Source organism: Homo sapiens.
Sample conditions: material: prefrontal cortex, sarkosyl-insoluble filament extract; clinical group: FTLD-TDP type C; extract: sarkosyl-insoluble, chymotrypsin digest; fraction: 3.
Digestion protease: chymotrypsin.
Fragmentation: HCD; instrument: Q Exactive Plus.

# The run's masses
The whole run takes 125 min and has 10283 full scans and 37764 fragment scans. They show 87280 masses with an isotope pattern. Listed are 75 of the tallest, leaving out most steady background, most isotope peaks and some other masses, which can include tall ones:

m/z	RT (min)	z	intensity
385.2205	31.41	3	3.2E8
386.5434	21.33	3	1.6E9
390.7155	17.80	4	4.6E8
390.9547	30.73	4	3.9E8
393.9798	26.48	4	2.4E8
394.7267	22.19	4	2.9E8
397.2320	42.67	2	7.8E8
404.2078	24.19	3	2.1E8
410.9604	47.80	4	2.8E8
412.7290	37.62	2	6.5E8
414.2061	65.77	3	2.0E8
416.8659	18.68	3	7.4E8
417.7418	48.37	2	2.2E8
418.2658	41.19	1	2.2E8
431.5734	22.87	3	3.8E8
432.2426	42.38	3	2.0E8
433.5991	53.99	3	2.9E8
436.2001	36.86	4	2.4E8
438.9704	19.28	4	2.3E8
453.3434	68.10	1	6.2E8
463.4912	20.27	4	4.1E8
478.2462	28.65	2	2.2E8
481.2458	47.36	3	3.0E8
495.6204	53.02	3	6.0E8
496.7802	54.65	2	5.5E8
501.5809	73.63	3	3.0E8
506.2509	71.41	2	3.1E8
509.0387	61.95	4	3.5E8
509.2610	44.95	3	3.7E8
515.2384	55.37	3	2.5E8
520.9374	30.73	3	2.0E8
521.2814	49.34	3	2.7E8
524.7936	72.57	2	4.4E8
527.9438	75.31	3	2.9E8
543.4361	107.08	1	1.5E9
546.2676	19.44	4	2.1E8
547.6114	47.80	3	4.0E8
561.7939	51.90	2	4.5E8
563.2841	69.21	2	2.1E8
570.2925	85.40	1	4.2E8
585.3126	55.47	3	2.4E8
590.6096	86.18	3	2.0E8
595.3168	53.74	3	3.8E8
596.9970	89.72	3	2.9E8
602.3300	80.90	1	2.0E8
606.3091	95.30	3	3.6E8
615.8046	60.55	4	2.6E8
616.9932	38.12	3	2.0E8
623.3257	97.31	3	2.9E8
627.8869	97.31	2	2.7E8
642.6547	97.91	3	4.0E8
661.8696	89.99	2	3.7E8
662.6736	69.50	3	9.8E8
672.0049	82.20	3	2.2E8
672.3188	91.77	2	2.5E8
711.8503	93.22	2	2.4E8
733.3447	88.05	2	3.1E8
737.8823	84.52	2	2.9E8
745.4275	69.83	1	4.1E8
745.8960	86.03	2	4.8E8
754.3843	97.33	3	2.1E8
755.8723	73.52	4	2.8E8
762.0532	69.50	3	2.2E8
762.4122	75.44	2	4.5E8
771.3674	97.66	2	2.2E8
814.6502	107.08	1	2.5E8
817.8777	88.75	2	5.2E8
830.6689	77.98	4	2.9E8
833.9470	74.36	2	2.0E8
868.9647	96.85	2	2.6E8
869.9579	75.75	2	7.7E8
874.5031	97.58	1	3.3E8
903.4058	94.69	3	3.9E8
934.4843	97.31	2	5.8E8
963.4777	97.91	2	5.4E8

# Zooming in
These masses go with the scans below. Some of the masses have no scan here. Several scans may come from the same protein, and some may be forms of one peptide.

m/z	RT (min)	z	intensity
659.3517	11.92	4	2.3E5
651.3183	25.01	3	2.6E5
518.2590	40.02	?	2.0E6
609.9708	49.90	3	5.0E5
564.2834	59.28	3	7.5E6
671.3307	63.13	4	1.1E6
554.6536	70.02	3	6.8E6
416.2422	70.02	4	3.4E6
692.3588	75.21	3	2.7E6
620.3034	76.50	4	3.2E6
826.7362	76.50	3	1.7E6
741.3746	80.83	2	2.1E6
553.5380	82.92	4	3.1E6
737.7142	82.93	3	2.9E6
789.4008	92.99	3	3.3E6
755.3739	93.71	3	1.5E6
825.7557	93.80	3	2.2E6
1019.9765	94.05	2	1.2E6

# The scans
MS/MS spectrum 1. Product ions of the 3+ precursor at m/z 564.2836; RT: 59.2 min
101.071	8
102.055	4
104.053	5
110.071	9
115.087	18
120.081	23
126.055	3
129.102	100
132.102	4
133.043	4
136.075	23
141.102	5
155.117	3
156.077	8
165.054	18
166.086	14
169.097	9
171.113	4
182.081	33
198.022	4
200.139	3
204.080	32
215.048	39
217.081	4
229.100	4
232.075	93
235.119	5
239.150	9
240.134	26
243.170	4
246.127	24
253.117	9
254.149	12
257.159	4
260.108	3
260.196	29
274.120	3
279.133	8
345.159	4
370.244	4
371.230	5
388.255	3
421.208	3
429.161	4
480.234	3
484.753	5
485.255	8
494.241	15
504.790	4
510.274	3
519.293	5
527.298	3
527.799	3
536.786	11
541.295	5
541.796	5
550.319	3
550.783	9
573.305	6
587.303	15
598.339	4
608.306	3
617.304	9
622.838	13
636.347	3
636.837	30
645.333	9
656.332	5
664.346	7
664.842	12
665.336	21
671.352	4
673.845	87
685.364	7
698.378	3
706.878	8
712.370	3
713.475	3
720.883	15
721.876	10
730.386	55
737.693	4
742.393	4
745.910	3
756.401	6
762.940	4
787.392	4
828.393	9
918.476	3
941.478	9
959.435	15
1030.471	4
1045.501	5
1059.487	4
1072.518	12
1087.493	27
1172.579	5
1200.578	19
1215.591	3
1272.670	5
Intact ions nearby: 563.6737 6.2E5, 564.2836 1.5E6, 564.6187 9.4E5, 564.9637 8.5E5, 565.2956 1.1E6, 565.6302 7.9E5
Assignment: AC(+57.02)IGGTNVRNEMQKL, very strong, 99%
From: Eukaryotic initiation factor 4A-II (EIF4A2, Q14240)
Assigned peaks: 101.071 [Q immonium]; 102.055 [E immonium]; 104.053 [M immonium]; 132.102 [y1]; 133.043 [C(cam) immonium]; 204.080 [a2]; 232.075 [b2]; 243.170 [y2-NH3]; 260.196 [y2]; 345.159 [b3]; 370.244 [y3-H2O]; 371.230 [y3-NH3]; 388.255 [y3]; 519.293 [y4]; 608.306 [y10-NH3²⁺]; 645.333 [y11²⁺]; 664.842 [y12-H2O²⁺]; 665.336 [y12-NH3²⁺]; 673.845 [y12²⁺]; 721.876 [y13-NH3²⁺]; 730.386 [y13²⁺]; 918.476 [y7]

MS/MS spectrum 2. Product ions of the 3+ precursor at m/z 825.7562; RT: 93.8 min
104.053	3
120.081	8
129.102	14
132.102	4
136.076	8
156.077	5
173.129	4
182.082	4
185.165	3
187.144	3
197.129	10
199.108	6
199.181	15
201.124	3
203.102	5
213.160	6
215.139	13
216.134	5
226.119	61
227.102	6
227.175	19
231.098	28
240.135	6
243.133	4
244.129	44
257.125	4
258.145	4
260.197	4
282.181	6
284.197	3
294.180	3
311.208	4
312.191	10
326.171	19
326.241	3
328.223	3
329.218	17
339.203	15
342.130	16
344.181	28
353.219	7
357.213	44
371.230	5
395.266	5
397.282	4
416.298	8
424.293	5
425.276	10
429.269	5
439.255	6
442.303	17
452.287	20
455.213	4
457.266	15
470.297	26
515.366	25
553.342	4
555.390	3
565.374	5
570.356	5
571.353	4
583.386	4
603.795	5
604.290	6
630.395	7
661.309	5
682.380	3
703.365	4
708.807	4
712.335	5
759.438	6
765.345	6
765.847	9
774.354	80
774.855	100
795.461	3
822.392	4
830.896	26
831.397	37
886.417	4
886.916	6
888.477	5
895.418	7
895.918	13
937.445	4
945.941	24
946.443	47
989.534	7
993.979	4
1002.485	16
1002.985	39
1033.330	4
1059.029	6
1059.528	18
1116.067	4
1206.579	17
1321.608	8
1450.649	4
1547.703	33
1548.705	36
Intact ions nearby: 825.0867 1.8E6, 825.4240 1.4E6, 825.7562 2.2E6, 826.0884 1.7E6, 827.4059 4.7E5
Assignment: GSVLLITELPEDGC(+57.02)TEEDVRKL at M+2, very strong, 99%
From: Zinc finger protein 638 (ZNF638, Q14966)
Assigned peaks: 132.102 [y1]; 185.165 [internal VL-CO]; 187.144 [internal IT-CO]; 197.129 [internal IT-H2O]; 199.108 [internal PE-CO]; 199.181 [internal LL-CO]; 203.102 [internal TE-CO]; 213.160 [internal VL]; 215.139 [internal IT]; 216.134 [a3]; 226.119 [b3-H2O]; 227.102 [internal PE]; 227.175 [internal LL]; 231.098 [internal TE]; 243.133 [internal EL]; 244.129 [b3]; 260.197 [y2]; 326.171 [internal ITE-H2O]; 326.241 [internal VLL]; 328.223 [internal LIT]; 329.218 [a4]; 339.203 [b4-H2O]; 342.130 [internal PED]; 344.181 [internal ITE]; 357.213 [b4]; 416.298 [y3]; 442.303 [a5]; 452.287 [b5-H2O]; 455.213 [internal LPED]; 457.266 [internal LITE]; 470.297 [b5]; 515.366 [y4]; 555.390 [a6]; 565.374 [b6-H2O]; 583.386 [b6]; 603.795 [y10²⁺]; 630.395 [y5]; 661.309 [y11²⁺]; 759.438 [y6]; 765.345 [y13-H2O²⁺]; 765.847 [y13-NH3²⁺]; 774.354 [y13²⁺]; 774.855 [y13²⁺ M+1]; 795.461 [b8-H2O]; 830.896 [y14²⁺]; 831.397 [y14²⁺ M+1]; 886.417 [y15-H2O²⁺]; 886.916 [y15-H2O²⁺ M+1]; 888.477 [y7]; 895.418 [y15²⁺]; 895.918 [y15²⁺ M+1]; 945.941 [y16²⁺]; 946.443 [y16²⁺ M+1]; 989.534 [y8]; 993.979 [y17-NH3²⁺]; 1002.485 [y17²⁺]; 1002.985 [y17²⁺ M+1]; 1059.029 [y18²⁺]; 1059.528 [y18²⁺ M+1]; 1206.579 [y10]; 1321.608 [y11]; 1450.649 [y12]; 1547.703 [y13]; 1548.705 [y13 M+1]

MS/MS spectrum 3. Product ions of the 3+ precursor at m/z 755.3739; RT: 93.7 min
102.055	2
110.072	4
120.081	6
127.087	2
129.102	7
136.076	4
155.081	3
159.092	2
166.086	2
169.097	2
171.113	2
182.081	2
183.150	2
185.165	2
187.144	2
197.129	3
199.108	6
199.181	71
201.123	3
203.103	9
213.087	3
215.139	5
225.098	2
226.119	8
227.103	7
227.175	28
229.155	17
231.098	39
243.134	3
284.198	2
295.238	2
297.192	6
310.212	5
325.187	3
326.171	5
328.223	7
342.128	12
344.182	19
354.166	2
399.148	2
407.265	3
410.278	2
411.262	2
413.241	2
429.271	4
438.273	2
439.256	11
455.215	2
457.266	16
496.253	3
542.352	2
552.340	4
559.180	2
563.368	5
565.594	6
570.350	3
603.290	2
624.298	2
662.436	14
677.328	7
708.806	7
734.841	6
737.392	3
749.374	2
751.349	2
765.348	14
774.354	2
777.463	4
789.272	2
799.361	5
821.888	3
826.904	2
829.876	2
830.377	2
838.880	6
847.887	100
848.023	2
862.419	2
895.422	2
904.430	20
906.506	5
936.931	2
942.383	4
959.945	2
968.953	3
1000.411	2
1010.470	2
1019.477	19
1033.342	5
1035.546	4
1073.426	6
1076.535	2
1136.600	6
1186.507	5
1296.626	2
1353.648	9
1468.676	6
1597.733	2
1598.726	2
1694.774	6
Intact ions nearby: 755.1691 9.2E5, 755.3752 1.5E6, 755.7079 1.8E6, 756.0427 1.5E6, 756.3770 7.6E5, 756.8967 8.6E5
Assignment: LITELPEDGC(+57.02)TEEDVRKLF, very strong, 99%
From: Zinc finger protein 638 (ZNF638, Q14966)
Assigned peaks: 102.055 [E immonium]; 120.081 [F immonium]; 166.086 [y1]; 187.144 [internal IT-CO]; 197.129 [internal IT-H2O]; 199.108 [internal PE-CO]; 199.181 [a2]; 203.103 [internal TE-CO]; 213.087 [internal TE-H2O]; 215.139 [internal IT]; 227.103 [internal PE]; 227.175 [b2]; 231.098 [internal TE]; 243.134 [internal EL]; 310.212 [b3-H2O]; 326.171 [internal ITE-H2O]; 328.223 [b3]; 342.128 [internal PED]; 344.182 [internal ITE]; 407.265 [y3]; 429.271 [a4]; 439.256 [b4-H2O]; 455.215 [internal LPED]; 457.266 [b4]; 542.352 [a5]; 552.340 [b5-H2O]; 559.180 [internal PEDGC(+57.02)]; 563.368 [y4]; 570.350 [b5]; 662.436 [y5]; 677.328 [y11²⁺]; 734.841 [y12²⁺]; 749.374 [precursor-H2O³⁺]; 777.463 [y6]; 799.361 [y13²⁺]; 838.880 [y14-H2O²⁺]; 847.887 [y14²⁺]; 895.422 [y15-H2O²⁺]; 904.430 [y15²⁺]; 906.506 [y7]; 959.945 [y16-H2O²⁺]; 968.953 [y16²⁺]; 1010.470 [y17-H2O²⁺]; 1019.477 [y17²⁺]; 1035.546 [y8]; 1136.600 [y9]; 1296.626 [y10]; 1353.648 [y11]; 1468.676 [y12]; 1694.774 [y14]

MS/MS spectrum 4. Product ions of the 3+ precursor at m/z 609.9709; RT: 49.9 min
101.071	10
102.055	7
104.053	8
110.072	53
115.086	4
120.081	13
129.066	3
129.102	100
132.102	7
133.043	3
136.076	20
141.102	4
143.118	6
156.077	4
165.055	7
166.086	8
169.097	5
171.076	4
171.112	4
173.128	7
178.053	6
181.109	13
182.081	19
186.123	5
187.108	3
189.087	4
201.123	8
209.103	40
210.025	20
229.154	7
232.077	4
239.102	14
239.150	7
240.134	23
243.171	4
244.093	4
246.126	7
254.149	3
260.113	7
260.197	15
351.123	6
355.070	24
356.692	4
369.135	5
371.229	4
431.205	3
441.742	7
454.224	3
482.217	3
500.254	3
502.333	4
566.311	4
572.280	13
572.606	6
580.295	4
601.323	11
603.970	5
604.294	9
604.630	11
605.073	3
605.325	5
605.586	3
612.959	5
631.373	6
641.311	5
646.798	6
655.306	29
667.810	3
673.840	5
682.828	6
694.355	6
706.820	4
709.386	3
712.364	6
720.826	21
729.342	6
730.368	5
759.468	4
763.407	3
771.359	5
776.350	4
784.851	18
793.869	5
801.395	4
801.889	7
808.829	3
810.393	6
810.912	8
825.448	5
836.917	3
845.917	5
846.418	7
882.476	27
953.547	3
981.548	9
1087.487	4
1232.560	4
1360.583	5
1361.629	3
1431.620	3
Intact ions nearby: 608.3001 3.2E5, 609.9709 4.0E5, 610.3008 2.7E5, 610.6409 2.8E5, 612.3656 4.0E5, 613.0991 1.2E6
Relative to scan 1, the neutral mass is about 137.06 Da heavier. Recurring here: that scan's y1, y2 and y12²⁺. Shifted by that mass: scan 1's b2 to 369.135 (b3 here), b3 to 482.217 (b4 here).
Assignment: HAC(+57.02)IGGTNVRNEMQKL, very strong, 99%
From: Eukaryotic initiation factor 4A-II (EIF4A2, Q14240)
Assigned peaks: 101.071 [Q immonium]; 102.055 [E immonium]; 104.053 [M immonium]; 110.072 [H immonium]; 132.102 [y1]; 133.043 [C(cam) immonium]; 181.109 [a2]; 209.103 [b2]; 243.171 [y2-NH3]; 260.197 [y2]; 351.123 [b3-H2O]; 369.135 [b3]; 371.229 [y3-NH3]; 454.224 [a4]; 482.217 [b4]; 566.311 [y9²⁺]; 603.970 [precursor-H2O³⁺]; 604.294 [precursor-NH3³⁺]; 604.630 [precursor-NH3³⁺ M+1]; 646.798 [b12-NH3²⁺]; 655.306 [b12²⁺]; 673.840 [y12²⁺]; 720.826 [b13²⁺]; 776.350 [b14-NH3²⁺]; 784.851 [b14²⁺]; 801.395 [y14-H2O²⁺]; 801.889 [y14-NH3²⁺]; 810.393 [y14²⁺]; 836.917 [y15-H2O²⁺]; 845.917 [y15²⁺]; 846.418 [y15²⁺ M+1]

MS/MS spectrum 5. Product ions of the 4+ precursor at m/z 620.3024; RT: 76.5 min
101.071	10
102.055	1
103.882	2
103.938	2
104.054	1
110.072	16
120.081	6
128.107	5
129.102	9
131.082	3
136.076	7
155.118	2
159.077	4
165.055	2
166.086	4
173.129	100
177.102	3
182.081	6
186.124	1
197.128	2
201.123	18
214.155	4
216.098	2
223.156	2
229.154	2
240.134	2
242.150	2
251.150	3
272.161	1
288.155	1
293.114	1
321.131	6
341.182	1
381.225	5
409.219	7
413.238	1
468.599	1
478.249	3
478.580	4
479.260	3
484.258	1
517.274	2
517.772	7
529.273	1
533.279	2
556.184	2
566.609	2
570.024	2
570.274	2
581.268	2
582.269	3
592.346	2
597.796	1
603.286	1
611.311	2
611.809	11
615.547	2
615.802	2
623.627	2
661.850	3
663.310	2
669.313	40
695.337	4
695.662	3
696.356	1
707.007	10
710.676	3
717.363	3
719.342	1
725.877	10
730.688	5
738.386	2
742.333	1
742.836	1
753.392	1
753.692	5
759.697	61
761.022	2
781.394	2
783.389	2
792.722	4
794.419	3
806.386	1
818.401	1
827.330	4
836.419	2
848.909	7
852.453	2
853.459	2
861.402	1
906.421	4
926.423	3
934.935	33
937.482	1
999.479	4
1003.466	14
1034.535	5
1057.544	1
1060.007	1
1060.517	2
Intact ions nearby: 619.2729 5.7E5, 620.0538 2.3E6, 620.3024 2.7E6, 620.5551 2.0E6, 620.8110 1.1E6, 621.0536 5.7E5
Assignment: TVSALHGDMDQKERDVIMREF at M+1, very strong, 99%
From: Eukaryotic initiation factor 4A-II (EIF4A2, Q14240)
Assigned peaks: 101.071 [Q immonium]; 102.055 [E immonium]; 104.054 [M immonium]; 110.072 [H immonium]; 120.081 [F immonium]; 131.082 [internal SA-CO]; 159.077 [internal SA]; 166.086 [y1]; 173.129 [a2]; 201.123 [b2]; 223.156 [internal LH-CO]; 251.150 [internal LH]; 272.161 [internal SAL]; 288.155 [b3]; 341.182 [b4-H2O]; 409.219 [internal SALH]; 484.258 [y11³⁺]; 529.273 [internal KERD]; 533.279 [y8²⁺]; 570.024 [y19⁴⁺]; 570.274 [y19⁴⁺ M+1]; 582.269 [y4]; 597.796 [y9²⁺]; 615.547 [precursor-H2O⁴⁺]; 615.802 [precursor-NH3⁴⁺]; 623.627 [y15³⁺]; 661.850 [y10²⁺]; 669.313 [y16³⁺]; 707.007 [y17³⁺]; 717.363 [y11-NH3²⁺]; 725.877 [y11²⁺]; 730.688 [y18³⁺]; 753.392 [a8]; 759.697 [y19³⁺]; 781.394 [b8]; 783.389 [y12²⁺]; 792.722 [y20³⁺]; 794.419 [y6]; 848.909 [y13²⁺]; 906.421 [y14²⁺]; 926.423 [y15-NH3²⁺]; 934.935 [y15²⁺]; 1003.466 [y16²⁺]; 1060.007 [y17²⁺]; 1060.517 [y17²⁺ M+1]

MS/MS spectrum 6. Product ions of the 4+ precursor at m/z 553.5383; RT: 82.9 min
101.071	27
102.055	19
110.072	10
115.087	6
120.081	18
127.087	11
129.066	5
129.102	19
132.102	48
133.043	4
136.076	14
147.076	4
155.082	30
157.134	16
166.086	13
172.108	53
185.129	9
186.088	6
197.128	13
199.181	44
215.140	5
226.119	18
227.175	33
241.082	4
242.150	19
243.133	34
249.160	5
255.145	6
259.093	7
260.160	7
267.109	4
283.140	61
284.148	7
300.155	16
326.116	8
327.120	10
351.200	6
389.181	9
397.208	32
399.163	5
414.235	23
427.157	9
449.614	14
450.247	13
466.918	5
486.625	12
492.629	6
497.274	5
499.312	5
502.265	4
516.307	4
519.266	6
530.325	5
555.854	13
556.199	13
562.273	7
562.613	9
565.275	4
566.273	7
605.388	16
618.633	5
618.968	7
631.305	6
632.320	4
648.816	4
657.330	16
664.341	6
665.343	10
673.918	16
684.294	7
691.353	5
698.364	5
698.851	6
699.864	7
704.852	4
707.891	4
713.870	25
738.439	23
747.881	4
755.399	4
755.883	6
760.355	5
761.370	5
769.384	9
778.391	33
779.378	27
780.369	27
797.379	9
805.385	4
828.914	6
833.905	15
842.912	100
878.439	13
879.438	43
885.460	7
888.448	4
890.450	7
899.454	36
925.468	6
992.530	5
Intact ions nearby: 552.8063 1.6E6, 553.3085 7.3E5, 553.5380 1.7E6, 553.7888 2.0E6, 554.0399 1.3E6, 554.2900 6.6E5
Assignment: SSDHEKLKPQYLEELPGQL, very strong, 99%
From: Glutathione S-transferase Mu 3 (GSTM3, P21266)
Assigned peaks: 101.071 [Q immonium]; 102.055 [E immonium]; 110.072 [H immonium]; 132.102 [y1]; 136.076 [Y immonium]; 147.076 [a2]; 242.150 [y2-H2O]; 243.133 [y2-NH3]; 260.160 [y2]; 283.140 [internal PGQ]; 300.155 [y3-NH3]; 389.181 [internal PQY]; 397.208 [y4-NH3]; 399.163 [a4]; 414.235 [y4]; 427.157 [b4]; 502.265 [internal PQYL]; 519.266 [b13³⁺]; 556.199 [b5]; 562.273 [b14³⁺]; 562.613 [b14³⁺ M+1]; 631.305 [internal PQYLE]; 632.320 [b16³⁺]; 648.816 [b11-NH3²⁺]; 657.330 [b11²⁺]; 684.294 [b6]; 713.870 [b12²⁺]; 760.355 [internal PQYLEE]; 769.384 [b13-H2O²⁺]; 778.391 [b13²⁺]; 797.379 [b7]; 833.905 [b14-H2O²⁺]; 842.912 [b14²⁺]; 890.450 [b15-H2O²⁺]; 899.454 [b15²⁺]; 925.468 [b8]

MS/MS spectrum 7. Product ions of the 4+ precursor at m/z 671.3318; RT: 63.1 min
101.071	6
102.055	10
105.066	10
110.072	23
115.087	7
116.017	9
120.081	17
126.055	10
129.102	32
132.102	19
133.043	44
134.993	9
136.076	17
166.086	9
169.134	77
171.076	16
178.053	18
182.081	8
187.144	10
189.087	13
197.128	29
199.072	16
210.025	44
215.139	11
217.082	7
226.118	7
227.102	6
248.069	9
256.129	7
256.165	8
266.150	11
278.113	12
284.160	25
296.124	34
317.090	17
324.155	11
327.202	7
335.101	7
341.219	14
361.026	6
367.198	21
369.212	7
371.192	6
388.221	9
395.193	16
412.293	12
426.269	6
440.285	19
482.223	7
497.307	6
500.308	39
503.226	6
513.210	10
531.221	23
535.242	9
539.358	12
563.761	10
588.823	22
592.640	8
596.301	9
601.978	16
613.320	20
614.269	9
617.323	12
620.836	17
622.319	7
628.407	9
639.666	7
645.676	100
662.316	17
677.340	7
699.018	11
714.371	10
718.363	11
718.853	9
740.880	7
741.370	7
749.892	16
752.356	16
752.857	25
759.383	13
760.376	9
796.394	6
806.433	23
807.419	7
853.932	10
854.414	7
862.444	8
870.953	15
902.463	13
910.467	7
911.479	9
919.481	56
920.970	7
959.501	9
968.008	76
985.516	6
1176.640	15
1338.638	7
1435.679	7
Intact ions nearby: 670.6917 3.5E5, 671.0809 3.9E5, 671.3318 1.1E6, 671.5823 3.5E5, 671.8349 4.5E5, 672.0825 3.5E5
Assignment: ESPVSSC(+57.02)PPELANHPDAQHKPGTIL at M+1, very strong, 99%
From: Probable ATP-dependent RNA helicase DDX23 (DDX23, Q9BUQ8)
Assigned peaks: 101.071 [Q immonium]; 102.055 [a1]; 110.072 [H immonium]; 132.102 [y1]; 133.043 [C(cam) immonium]; 189.087 [a2]; 199.072 [b2-H2O]; 217.082 [b2]; 256.129 [internal PGT]; 266.150 [internal SPV-H2O]; 284.160 [internal SPV]; 296.124 [b3-H2O]; 317.090 [internal SSC(+57.02)-H2O]; 324.155 [internal PPE]; 335.101 [internal SSC(+57.02)]; 369.212 [internal PGTI]; 371.192 [internal SPVS]; 395.193 [b4-H2O]; 482.223 [b5-H2O]; 500.308 [y5]; 531.221 [internal PVSSC(+57.02)]; 588.823 [y11²⁺]; 613.320 [y17³⁺]; 622.319 [internal PPELAN]; 628.407 [y6]; 645.676 [y18³⁺]; 677.340 [internal PDAQHK]; 699.018 [y19³⁺]; 714.371 [y13²⁺]; 740.880 [y14-H2O²⁺]; 749.892 [y14²⁺]; 806.433 [y15²⁺]; 862.444 [y16-NH3²⁺]; 870.953 [y16²⁺]; 919.481 [y17²⁺]; 959.501 [y18-NH3²⁺]; 968.008 [y18²⁺]; 1176.640 [y11]

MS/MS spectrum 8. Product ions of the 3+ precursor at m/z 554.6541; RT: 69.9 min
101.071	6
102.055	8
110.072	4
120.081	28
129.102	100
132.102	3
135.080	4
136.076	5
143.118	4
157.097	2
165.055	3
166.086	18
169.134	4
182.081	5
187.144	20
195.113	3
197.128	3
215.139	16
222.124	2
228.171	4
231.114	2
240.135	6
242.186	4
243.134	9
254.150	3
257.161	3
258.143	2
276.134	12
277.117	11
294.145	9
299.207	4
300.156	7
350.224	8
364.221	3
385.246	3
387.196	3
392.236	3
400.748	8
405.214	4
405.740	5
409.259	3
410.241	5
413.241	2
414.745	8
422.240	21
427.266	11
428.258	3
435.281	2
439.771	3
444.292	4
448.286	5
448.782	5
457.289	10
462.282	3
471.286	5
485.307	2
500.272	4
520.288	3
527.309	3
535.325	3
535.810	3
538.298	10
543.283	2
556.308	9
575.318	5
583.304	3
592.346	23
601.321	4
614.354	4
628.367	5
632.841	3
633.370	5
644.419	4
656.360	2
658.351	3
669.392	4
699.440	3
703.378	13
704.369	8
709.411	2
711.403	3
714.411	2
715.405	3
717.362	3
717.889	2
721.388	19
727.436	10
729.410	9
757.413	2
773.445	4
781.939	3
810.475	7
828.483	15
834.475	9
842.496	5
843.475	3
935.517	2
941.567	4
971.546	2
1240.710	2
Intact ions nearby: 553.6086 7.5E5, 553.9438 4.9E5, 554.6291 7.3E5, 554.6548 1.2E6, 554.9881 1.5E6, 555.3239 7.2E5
Assignment: VKKEELTLEGIKQF, very strong, 99%
From: Eukaryotic initiation factor 4A-II (EIF4A2, Q14240)
Assigned peaks: 101.071 [Q immonium]; 102.055 [E immonium]; 120.081 [F immonium]; 166.086 [y1]; 228.171 [b2]; 276.134 [y2-H2O]; 277.117 [y2-NH3]; 294.145 [y2]; 299.207 [internal GIK]; 300.156 [internal LEG]; 364.221 [b6²⁺]; 405.214 [y3-NH3]; 405.740 [b7-H2O²⁺]; 413.241 [internal LEGI]; 414.745 [b7²⁺]; 422.240 [y3]; 427.266 [internal GIKQ]; 462.282 [b8-H2O²⁺]; 471.286 [b8²⁺]; 485.307 [b4]; 500.272 [internal KEEL]; 535.325 [y4]; 535.810 [b9²⁺]; 575.318 [y5-NH3]; 592.346 [y5]; 614.354 [b5]; 699.440 [a6]; 703.378 [y6-H2O]; 717.889 [y12²⁺]; 721.388 [y6]; 727.436 [b6]; 781.939 [y13²⁺]; 810.475 [b7-H2O]; 828.483 [b7]; 834.475 [y7]; 935.517 [y8]; 941.567 [b8]; 1240.710 [b11]

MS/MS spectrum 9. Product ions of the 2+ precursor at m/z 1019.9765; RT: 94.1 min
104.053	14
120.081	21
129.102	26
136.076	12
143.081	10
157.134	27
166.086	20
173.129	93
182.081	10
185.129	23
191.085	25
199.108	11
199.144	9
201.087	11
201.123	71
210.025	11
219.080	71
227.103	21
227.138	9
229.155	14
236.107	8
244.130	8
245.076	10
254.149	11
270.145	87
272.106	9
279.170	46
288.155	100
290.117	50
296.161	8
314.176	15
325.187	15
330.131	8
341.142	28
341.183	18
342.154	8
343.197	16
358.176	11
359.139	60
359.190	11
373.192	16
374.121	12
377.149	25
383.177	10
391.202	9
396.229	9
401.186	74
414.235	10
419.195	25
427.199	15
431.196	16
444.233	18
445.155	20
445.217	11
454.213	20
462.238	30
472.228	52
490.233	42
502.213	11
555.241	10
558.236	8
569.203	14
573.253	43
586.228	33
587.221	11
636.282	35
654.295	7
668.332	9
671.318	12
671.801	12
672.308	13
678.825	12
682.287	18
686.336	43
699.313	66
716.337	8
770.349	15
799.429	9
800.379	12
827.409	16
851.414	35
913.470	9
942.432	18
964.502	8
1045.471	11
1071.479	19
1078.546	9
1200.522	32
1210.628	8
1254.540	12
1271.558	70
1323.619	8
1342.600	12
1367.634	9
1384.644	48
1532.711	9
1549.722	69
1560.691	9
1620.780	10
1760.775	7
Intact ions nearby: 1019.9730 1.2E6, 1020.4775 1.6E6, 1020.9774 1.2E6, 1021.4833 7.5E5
Assignment: SISMAPENMNIKDEEAIF, very strong, 99%
From: Zinc finger protein 638 (ZNF638, Q14966)
Assigned peaks: 104.053 [M immonium]; 120.081 [F immonium]; 166.086 [y1]; 173.129 [a2]; 201.123 [b2]; 270.145 [b3-H2O]; 272.106 [internal SMA-H2O]; 279.170 [y2]; 288.155 [b3]; 290.117 [internal SMA]; 330.131 [internal EEA]; 374.121 [internal DEE]; 391.202 [a4]; 401.186 [b4-H2O]; 419.195 [b4]; 445.155 [internal DEEA]; 462.238 [a5]; 490.233 [b5]; 502.213 [internal KDEE]; 586.228 [internal PENMN]; 699.313 [internal PENMNI]; 851.414 [y7]; 964.502 [y8]; 1078.546 [y9]; 1323.619 [y11]; 1532.711 [a14]; 1549.722 [y13]; 1560.691 [b14]; 1760.775 [b16]

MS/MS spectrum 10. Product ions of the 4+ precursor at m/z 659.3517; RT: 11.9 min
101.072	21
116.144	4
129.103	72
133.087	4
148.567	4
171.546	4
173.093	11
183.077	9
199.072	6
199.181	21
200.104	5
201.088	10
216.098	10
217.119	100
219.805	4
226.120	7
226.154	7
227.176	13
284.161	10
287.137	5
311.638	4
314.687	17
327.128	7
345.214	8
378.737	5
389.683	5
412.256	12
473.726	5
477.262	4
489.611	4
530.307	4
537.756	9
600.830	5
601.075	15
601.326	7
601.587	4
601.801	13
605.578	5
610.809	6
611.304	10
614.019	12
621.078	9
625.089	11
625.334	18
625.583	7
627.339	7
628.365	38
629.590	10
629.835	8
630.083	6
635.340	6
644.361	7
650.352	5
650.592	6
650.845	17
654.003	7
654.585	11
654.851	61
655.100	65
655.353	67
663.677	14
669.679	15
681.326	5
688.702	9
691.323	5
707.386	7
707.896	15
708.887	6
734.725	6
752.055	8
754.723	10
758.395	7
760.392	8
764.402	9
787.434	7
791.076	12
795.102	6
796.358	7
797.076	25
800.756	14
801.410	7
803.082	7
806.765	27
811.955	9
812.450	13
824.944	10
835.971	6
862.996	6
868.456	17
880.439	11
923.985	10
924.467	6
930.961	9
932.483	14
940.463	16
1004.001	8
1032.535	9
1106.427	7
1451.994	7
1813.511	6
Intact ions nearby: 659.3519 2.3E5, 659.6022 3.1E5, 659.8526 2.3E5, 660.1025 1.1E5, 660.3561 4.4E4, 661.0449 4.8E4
Assignment: EAADKGHSPAQKPKTSSGTKPSVKPT, strong, 90%
From: Zinc finger protein 638 (ZNF638, Q14966)
Assigned peaks: 101.072 [Q immonium]; 173.093 [a2]; 183.077 [b2-H2O]; 201.088 [b2]; 217.119 [y2]; 284.161 [internal PSV]; 314.687 [y6²⁺]; 345.214 [y3]; 378.737 [y7²⁺]; 389.683 [b8-H2O²⁺]; 412.256 [internal KPSV]; 473.726 [b10-H2O²⁺]; 537.756 [b11-H2O²⁺]; 601.801 [b12-H2O²⁺]; 610.809 [b12²⁺]; 628.365 [y6]; 654.851 [precursor-H2O⁴⁺]; 655.100 [precursor-NH3⁴⁺]; 655.353 [precursor-NH3⁴⁺ M+1]; 669.679 [b20³⁺]; 691.323 [b7-H2O]; 707.386 [y21³⁺]; 707.896 [y14²⁺]; 796.358 [b8]; 806.765 [b24³⁺]; 835.971 [y16²⁺]; 880.439 [b18-H2O²⁺]; 930.961 [b19-H2O²⁺]; 1004.001 [b20²⁺]

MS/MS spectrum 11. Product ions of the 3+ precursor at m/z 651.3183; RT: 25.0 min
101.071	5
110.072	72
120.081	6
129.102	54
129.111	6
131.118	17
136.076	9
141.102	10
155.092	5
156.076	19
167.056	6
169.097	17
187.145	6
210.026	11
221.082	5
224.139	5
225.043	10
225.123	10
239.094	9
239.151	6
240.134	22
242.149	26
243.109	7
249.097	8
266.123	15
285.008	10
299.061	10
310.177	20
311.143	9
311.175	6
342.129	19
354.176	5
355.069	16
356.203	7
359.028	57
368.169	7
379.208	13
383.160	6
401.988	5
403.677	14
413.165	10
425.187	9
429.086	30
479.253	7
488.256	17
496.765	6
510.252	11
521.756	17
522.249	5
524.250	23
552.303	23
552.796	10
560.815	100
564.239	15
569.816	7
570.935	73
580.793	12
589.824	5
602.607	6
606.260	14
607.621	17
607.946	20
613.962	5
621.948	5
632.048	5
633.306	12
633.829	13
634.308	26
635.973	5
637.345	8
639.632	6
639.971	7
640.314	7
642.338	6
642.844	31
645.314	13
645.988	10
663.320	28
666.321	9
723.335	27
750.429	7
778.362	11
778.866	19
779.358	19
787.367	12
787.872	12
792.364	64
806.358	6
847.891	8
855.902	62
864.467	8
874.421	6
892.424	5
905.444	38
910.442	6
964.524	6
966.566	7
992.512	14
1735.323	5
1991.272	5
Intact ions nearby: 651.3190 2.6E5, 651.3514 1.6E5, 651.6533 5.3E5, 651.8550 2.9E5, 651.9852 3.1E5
Assignment: IQHQNTSTHIESC(+57.02)RQL, very strong, 99%
From: Zinc finger protein 638 (ZNF638, Q14966)
Assigned peaks: 101.071 [Q immonium]; 110.072 [H immonium]; 224.139 [b2-H2O]; 225.123 [b2-NH3]; 242.149 [b2]; 379.208 [b3]; 521.756 [y8²⁺]; 524.250 [b9²⁺]; 570.935 [y14³⁺]; 580.793 [b10²⁺]; 645.314 [b11²⁺]; 663.320 [y5]; 666.321 [y11²⁺]; 723.335 [y12²⁺]; 778.362 [y13-H2O²⁺]; 778.866 [y13-H2O²⁺ M+1]; 787.367 [y13²⁺]; 787.872 [y13²⁺ M+1]; 792.364 [y6]; 855.902 [y14²⁺]; 892.424 [b8-H2O]; 905.444 [y7]; 910.442 [b8]

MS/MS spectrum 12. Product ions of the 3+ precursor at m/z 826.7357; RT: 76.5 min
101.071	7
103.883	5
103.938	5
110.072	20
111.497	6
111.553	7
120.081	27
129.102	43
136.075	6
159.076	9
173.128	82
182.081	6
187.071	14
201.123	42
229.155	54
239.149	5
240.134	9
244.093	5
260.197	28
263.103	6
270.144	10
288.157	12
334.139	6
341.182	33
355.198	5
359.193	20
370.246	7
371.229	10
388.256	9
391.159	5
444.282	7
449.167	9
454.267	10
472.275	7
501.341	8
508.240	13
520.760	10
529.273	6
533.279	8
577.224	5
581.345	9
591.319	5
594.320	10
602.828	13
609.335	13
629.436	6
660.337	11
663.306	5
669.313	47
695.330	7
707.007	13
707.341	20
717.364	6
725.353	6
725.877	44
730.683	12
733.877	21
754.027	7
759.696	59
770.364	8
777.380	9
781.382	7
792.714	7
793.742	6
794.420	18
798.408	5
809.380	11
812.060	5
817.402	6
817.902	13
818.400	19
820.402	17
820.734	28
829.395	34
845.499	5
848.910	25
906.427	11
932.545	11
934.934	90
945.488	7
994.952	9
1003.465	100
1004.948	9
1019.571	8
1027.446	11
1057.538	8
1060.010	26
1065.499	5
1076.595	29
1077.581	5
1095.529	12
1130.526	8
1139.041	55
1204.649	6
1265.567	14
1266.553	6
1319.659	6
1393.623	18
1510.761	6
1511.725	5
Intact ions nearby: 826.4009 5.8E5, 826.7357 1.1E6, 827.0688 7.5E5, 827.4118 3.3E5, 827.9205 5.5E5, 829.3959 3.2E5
Assignment: TVSALHGDMDQKERDVIMREF at M+1, very strong, 99%
From: Eukaryotic initiation factor 4A-II (EIF4A2, Q14240)
Assigned peaks: 101.071 [Q immonium]; 110.072 [H immonium]; 120.081 [F immonium]; 159.076 [internal SA]; 173.128 [a2]; 201.123 [b2]; 244.093 [internal DQ]; 270.144 [b3-H2O]; 288.157 [b3]; 341.182 [b4-H2O]; 359.193 [b4]; 371.229 [internal VSAL]; 444.282 [a5]; 454.267 [b5-H2O]; 472.275 [b5]; 529.273 [internal KERD]; 533.279 [y8²⁺]; 591.319 [b6-H2O]; 609.335 [b6]; 717.364 [y11-NH3²⁺]; 725.877 [y11²⁺]; 730.683 [y18³⁺]; 759.696 [y19³⁺]; 781.382 [b8]; 792.714 [y20³⁺]; 794.420 [y6]; 820.402 [precursor-H2O³⁺]; 820.734 [precursor-NH3³⁺]; 848.910 [y13²⁺]; 906.427 [y14²⁺]; 934.934 [y15²⁺]; 994.952 [y16-NH3²⁺]; 1003.465 [y16²⁺]; 1027.446 [b10]; 1060.010 [y17²⁺]; 1095.529 [y18²⁺]; 1130.526 [y19-NH3²⁺]; 1139.041 [y19²⁺]

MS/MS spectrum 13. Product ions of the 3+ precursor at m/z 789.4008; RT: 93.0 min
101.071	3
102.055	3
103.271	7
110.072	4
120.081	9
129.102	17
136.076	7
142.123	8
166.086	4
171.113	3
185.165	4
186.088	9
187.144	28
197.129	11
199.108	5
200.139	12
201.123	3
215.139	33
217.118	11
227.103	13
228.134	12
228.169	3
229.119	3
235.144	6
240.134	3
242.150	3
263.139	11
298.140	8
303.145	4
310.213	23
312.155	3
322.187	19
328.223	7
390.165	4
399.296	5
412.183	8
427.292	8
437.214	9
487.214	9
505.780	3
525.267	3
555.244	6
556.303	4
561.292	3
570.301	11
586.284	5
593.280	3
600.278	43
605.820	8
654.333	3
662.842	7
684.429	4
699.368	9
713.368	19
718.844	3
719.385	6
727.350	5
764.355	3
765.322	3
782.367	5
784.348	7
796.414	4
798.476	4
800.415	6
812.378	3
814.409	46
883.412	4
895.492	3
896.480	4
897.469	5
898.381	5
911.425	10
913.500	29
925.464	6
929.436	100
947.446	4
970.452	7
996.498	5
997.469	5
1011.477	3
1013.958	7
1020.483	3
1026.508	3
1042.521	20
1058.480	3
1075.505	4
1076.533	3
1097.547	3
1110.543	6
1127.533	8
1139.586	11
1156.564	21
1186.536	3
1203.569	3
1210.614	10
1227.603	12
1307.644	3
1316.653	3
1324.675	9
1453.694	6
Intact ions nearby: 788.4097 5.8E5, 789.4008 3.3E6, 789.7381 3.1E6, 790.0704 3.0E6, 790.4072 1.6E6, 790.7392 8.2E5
Assignment: ITLVKENDPEANIDTIYDRF, very strong, 99%
From: Zinc finger protein 638 (ZNF638, Q14966)
Assigned peaks: 102.055 [E immonium]; 120.081 [F immonium]; 136.076 [Y immonium]; 166.086 [y1]; 186.088 [internal AN]; 187.144 [a2]; 197.129 [b2-H2O]; 199.108 [internal PE-CO]; 200.139 [internal NI-CO]; 201.123 [internal ID-CO]; 215.139 [b2]; 227.103 [internal PE]; 228.134 [internal NI]; 228.169 [internal VK]; 229.119 [internal ID]; 298.140 [internal PEA]; 310.213 [b3-H2O]; 322.187 [y2]; 328.223 [b3]; 399.296 [a4]; 412.183 [internal PEAN]; 427.292 [b4]; 437.214 [y3]; 487.214 [internal KEND]; 505.780 [b9²⁺]; 525.267 [internal PEANI]; 561.292 [b10-H2O²⁺]; 570.301 [b10²⁺]; 600.278 [y4]; 605.820 [b11²⁺]; 654.333 [b12-NH3²⁺]; 662.842 [b12²⁺]; 684.429 [b6]; 713.368 [y5]; 718.844 [y12-NH3²⁺]; 719.385 [b13²⁺]; 727.350 [y12²⁺]; 798.476 [b7]; 814.409 [y6]; 895.492 [b8-H2O]; 896.480 [b8-NH3]; 911.425 [y7-H2O]; 913.500 [b8]; 929.436 [y7]; 970.452 [y16²⁺]; 1011.477 [y17-NH3²⁺]; 1042.521 [y8]; 1076.533 [y18²⁺]; 1139.586 [b10]; 1156.564 [y9]; 1227.603 [y10]; 1307.644 [b12-NH3]; 1324.675 [b12]; 1453.694 [y12]

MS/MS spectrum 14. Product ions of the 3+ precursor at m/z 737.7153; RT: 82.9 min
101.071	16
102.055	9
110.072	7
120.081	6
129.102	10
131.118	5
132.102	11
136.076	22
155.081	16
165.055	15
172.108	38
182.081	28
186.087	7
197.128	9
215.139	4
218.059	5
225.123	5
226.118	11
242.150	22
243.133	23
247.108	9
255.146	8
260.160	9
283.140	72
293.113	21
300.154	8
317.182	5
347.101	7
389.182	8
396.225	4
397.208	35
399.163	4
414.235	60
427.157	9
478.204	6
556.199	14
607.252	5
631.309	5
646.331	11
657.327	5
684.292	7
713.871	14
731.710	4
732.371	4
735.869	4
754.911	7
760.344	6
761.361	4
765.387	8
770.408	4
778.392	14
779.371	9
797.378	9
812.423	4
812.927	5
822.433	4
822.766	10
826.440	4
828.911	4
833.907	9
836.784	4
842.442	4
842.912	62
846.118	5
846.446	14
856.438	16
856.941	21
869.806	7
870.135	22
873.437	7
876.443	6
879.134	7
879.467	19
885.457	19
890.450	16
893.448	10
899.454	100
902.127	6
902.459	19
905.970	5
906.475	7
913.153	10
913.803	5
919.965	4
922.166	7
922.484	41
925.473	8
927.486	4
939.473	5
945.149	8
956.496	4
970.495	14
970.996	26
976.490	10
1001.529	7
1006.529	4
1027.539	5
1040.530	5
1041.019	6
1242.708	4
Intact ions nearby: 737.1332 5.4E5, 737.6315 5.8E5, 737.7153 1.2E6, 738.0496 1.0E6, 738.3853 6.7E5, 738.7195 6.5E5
The same neutral mass as scan 6, at another charge and at about the same time. Recurring here: scan 6's b11²⁺, b12²⁺, b13²⁺, b14²⁺, b15²⁺, y1, y2 and y4.
Assignment: SSDHEKLKPQYLEELPGQL, very strong, 99%
From: Glutathione S-transferase Mu 3 (GSTM3, P21266)
Assigned peaks: 101.071 [Q immonium]; 102.055 [E immonium]; 110.072 [H immonium]; 132.102 [y1]; 136.076 [Y immonium]; 242.150 [y2-H2O]; 243.133 [y2-NH3]; 260.160 [y2]; 283.140 [internal PGQ]; 300.154 [y3-NH3]; 317.182 [y3]; 389.182 [internal PQY]; 396.225 [y4-H2O]; 397.208 [y4-NH3]; 399.163 [a4]; 414.235 [y4]; 427.157 [b4]; 556.199 [b5]; 631.309 [internal PQYLE]; 657.327 [b11²⁺]; 684.292 [b6]; 713.871 [b12²⁺]; 731.710 [precursor-H2O³⁺]; 778.392 [b13²⁺]; 779.371 [b7-H2O]; 797.378 [b7]; 833.907 [b14-H2O²⁺]; 842.912 [b14²⁺]; 890.450 [b15-H2O²⁺]; 899.454 [b15²⁺]; 925.473 [b8]; 939.473 [b16-NH3²⁺]; 976.490 [b17²⁺]; 1040.530 [b18²⁺]

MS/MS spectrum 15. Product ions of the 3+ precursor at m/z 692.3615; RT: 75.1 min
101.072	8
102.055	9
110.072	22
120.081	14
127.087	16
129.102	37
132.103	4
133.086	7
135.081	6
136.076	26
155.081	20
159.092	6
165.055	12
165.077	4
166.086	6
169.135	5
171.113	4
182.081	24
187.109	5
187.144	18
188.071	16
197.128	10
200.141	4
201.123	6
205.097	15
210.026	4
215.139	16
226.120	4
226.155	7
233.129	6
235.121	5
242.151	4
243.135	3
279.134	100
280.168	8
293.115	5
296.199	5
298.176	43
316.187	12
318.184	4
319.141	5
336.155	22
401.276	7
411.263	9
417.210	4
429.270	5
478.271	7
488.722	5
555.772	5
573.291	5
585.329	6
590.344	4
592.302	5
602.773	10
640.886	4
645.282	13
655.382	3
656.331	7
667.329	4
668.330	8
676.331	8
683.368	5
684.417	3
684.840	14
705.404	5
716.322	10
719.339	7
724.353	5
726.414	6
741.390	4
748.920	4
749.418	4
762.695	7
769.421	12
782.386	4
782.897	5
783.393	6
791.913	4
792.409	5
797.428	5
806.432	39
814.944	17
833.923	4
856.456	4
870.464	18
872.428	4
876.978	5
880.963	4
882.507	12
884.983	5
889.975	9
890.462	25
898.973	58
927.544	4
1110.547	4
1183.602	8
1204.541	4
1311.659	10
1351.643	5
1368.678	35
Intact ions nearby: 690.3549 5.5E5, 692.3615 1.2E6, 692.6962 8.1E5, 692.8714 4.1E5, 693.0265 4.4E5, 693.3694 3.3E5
Assignment: ITTLPKIDRIEESDQGPY, very strong, 99%
From: Probable ATP-dependent RNA helicase DDX23 (DDX23, Q9BUQ8)
Assigned peaks: 101.072 [Q immonium]; 102.055 [E immonium]; 127.087 [internal GP-CO]; 136.076 [Y immonium]; 155.081 [internal GP]; 182.081 [y1]; 187.144 [a2]; 197.128 [b2-H2O]; 215.139 [b2]; 226.155 [internal PK]; 243.135 [internal IE]; 279.134 [y2]; 298.176 [b3-H2O]; 316.187 [b3]; 336.155 [y3]; 401.276 [a4]; 411.263 [b4-H2O]; 429.270 [b4]; 640.886 [b11²⁺]; 705.404 [b12²⁺]; 748.920 [b13²⁺]; 749.418 [b13²⁺ M+1]; 797.428 [b14-H2O²⁺]; 806.432 [b14²⁺]; 870.464 [b15²⁺]; 889.975 [b16-H2O²⁺]; 890.462 [b16-NH3²⁺]; 898.973 [b16²⁺]

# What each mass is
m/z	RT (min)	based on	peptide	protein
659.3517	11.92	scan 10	EAADKGHSPAQKPKTSSGTKPSVKPT	ZNF638
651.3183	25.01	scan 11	IQHQNTSTHIESC(+57.02)RQL	ZNF638
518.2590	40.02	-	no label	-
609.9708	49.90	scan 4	HAC(+57.02)IGGTNVRNEMQKL	EIF4A2
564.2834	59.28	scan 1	AC(+57.02)IGGTNVRNEMQKL	EIF4A2
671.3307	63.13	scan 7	ESPVSSC(+57.02)PPELANHPDAQHKPGTIL at M+1	DDX23
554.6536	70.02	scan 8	VKKEELTLEGIKQF	EIF4A2
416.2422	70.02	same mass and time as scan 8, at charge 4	VKKEELTLEGIKQF	EIF4A2
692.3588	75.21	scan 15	ITTLPKIDRIEESDQGPY	DDX23
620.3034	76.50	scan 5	TVSALHGDMDQKERDVIMREF at M+1	EIF4A2
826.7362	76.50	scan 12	TVSALHGDMDQKERDVIMREF at M+1	EIF4A2
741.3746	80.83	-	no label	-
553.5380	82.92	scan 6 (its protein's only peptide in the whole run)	SSDHEKLKPQYLEELPGQL	GSTM3 (rests on one peptide)
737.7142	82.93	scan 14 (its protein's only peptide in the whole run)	SSDHEKLKPQYLEELPGQL	GSTM3 (rests on one peptide)
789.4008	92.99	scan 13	ITLVKENDPEANIDTIYDRF	ZNF638
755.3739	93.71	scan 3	LITELPEDGC(+57.02)TEEDVRKLF	ZNF638
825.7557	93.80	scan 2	GSVLLITELPEDGC(+57.02)TEEDVRKL at M+2	ZNF638
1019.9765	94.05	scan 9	SISMAPENMNIKDEEAIF	ZNF638

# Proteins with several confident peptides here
- Scans 1, 4, 5, 8 and 12: 4 peptides of Eukaryotic initiation factor 4A-II (EIF4A2, Q14240). These scans cover residues 133-148, 237-250 and 299-319 of its 407 residues.
- Scans 2, 3, 9, 10, 11 and 13: 6 peptides of Zinc finger protein 638 (ZNF638, Q14966). These scans cover residues 442-457, 598-623, 675-697 and 973-1010 of its 1978 residues.
- Scans 7 and 15: 2 peptides of Probable ATP-dependent RNA helicase DDX23 (DDX23, Q9BUQ8). These scans cover residues 453-470 and 785-809 of its 820 residues.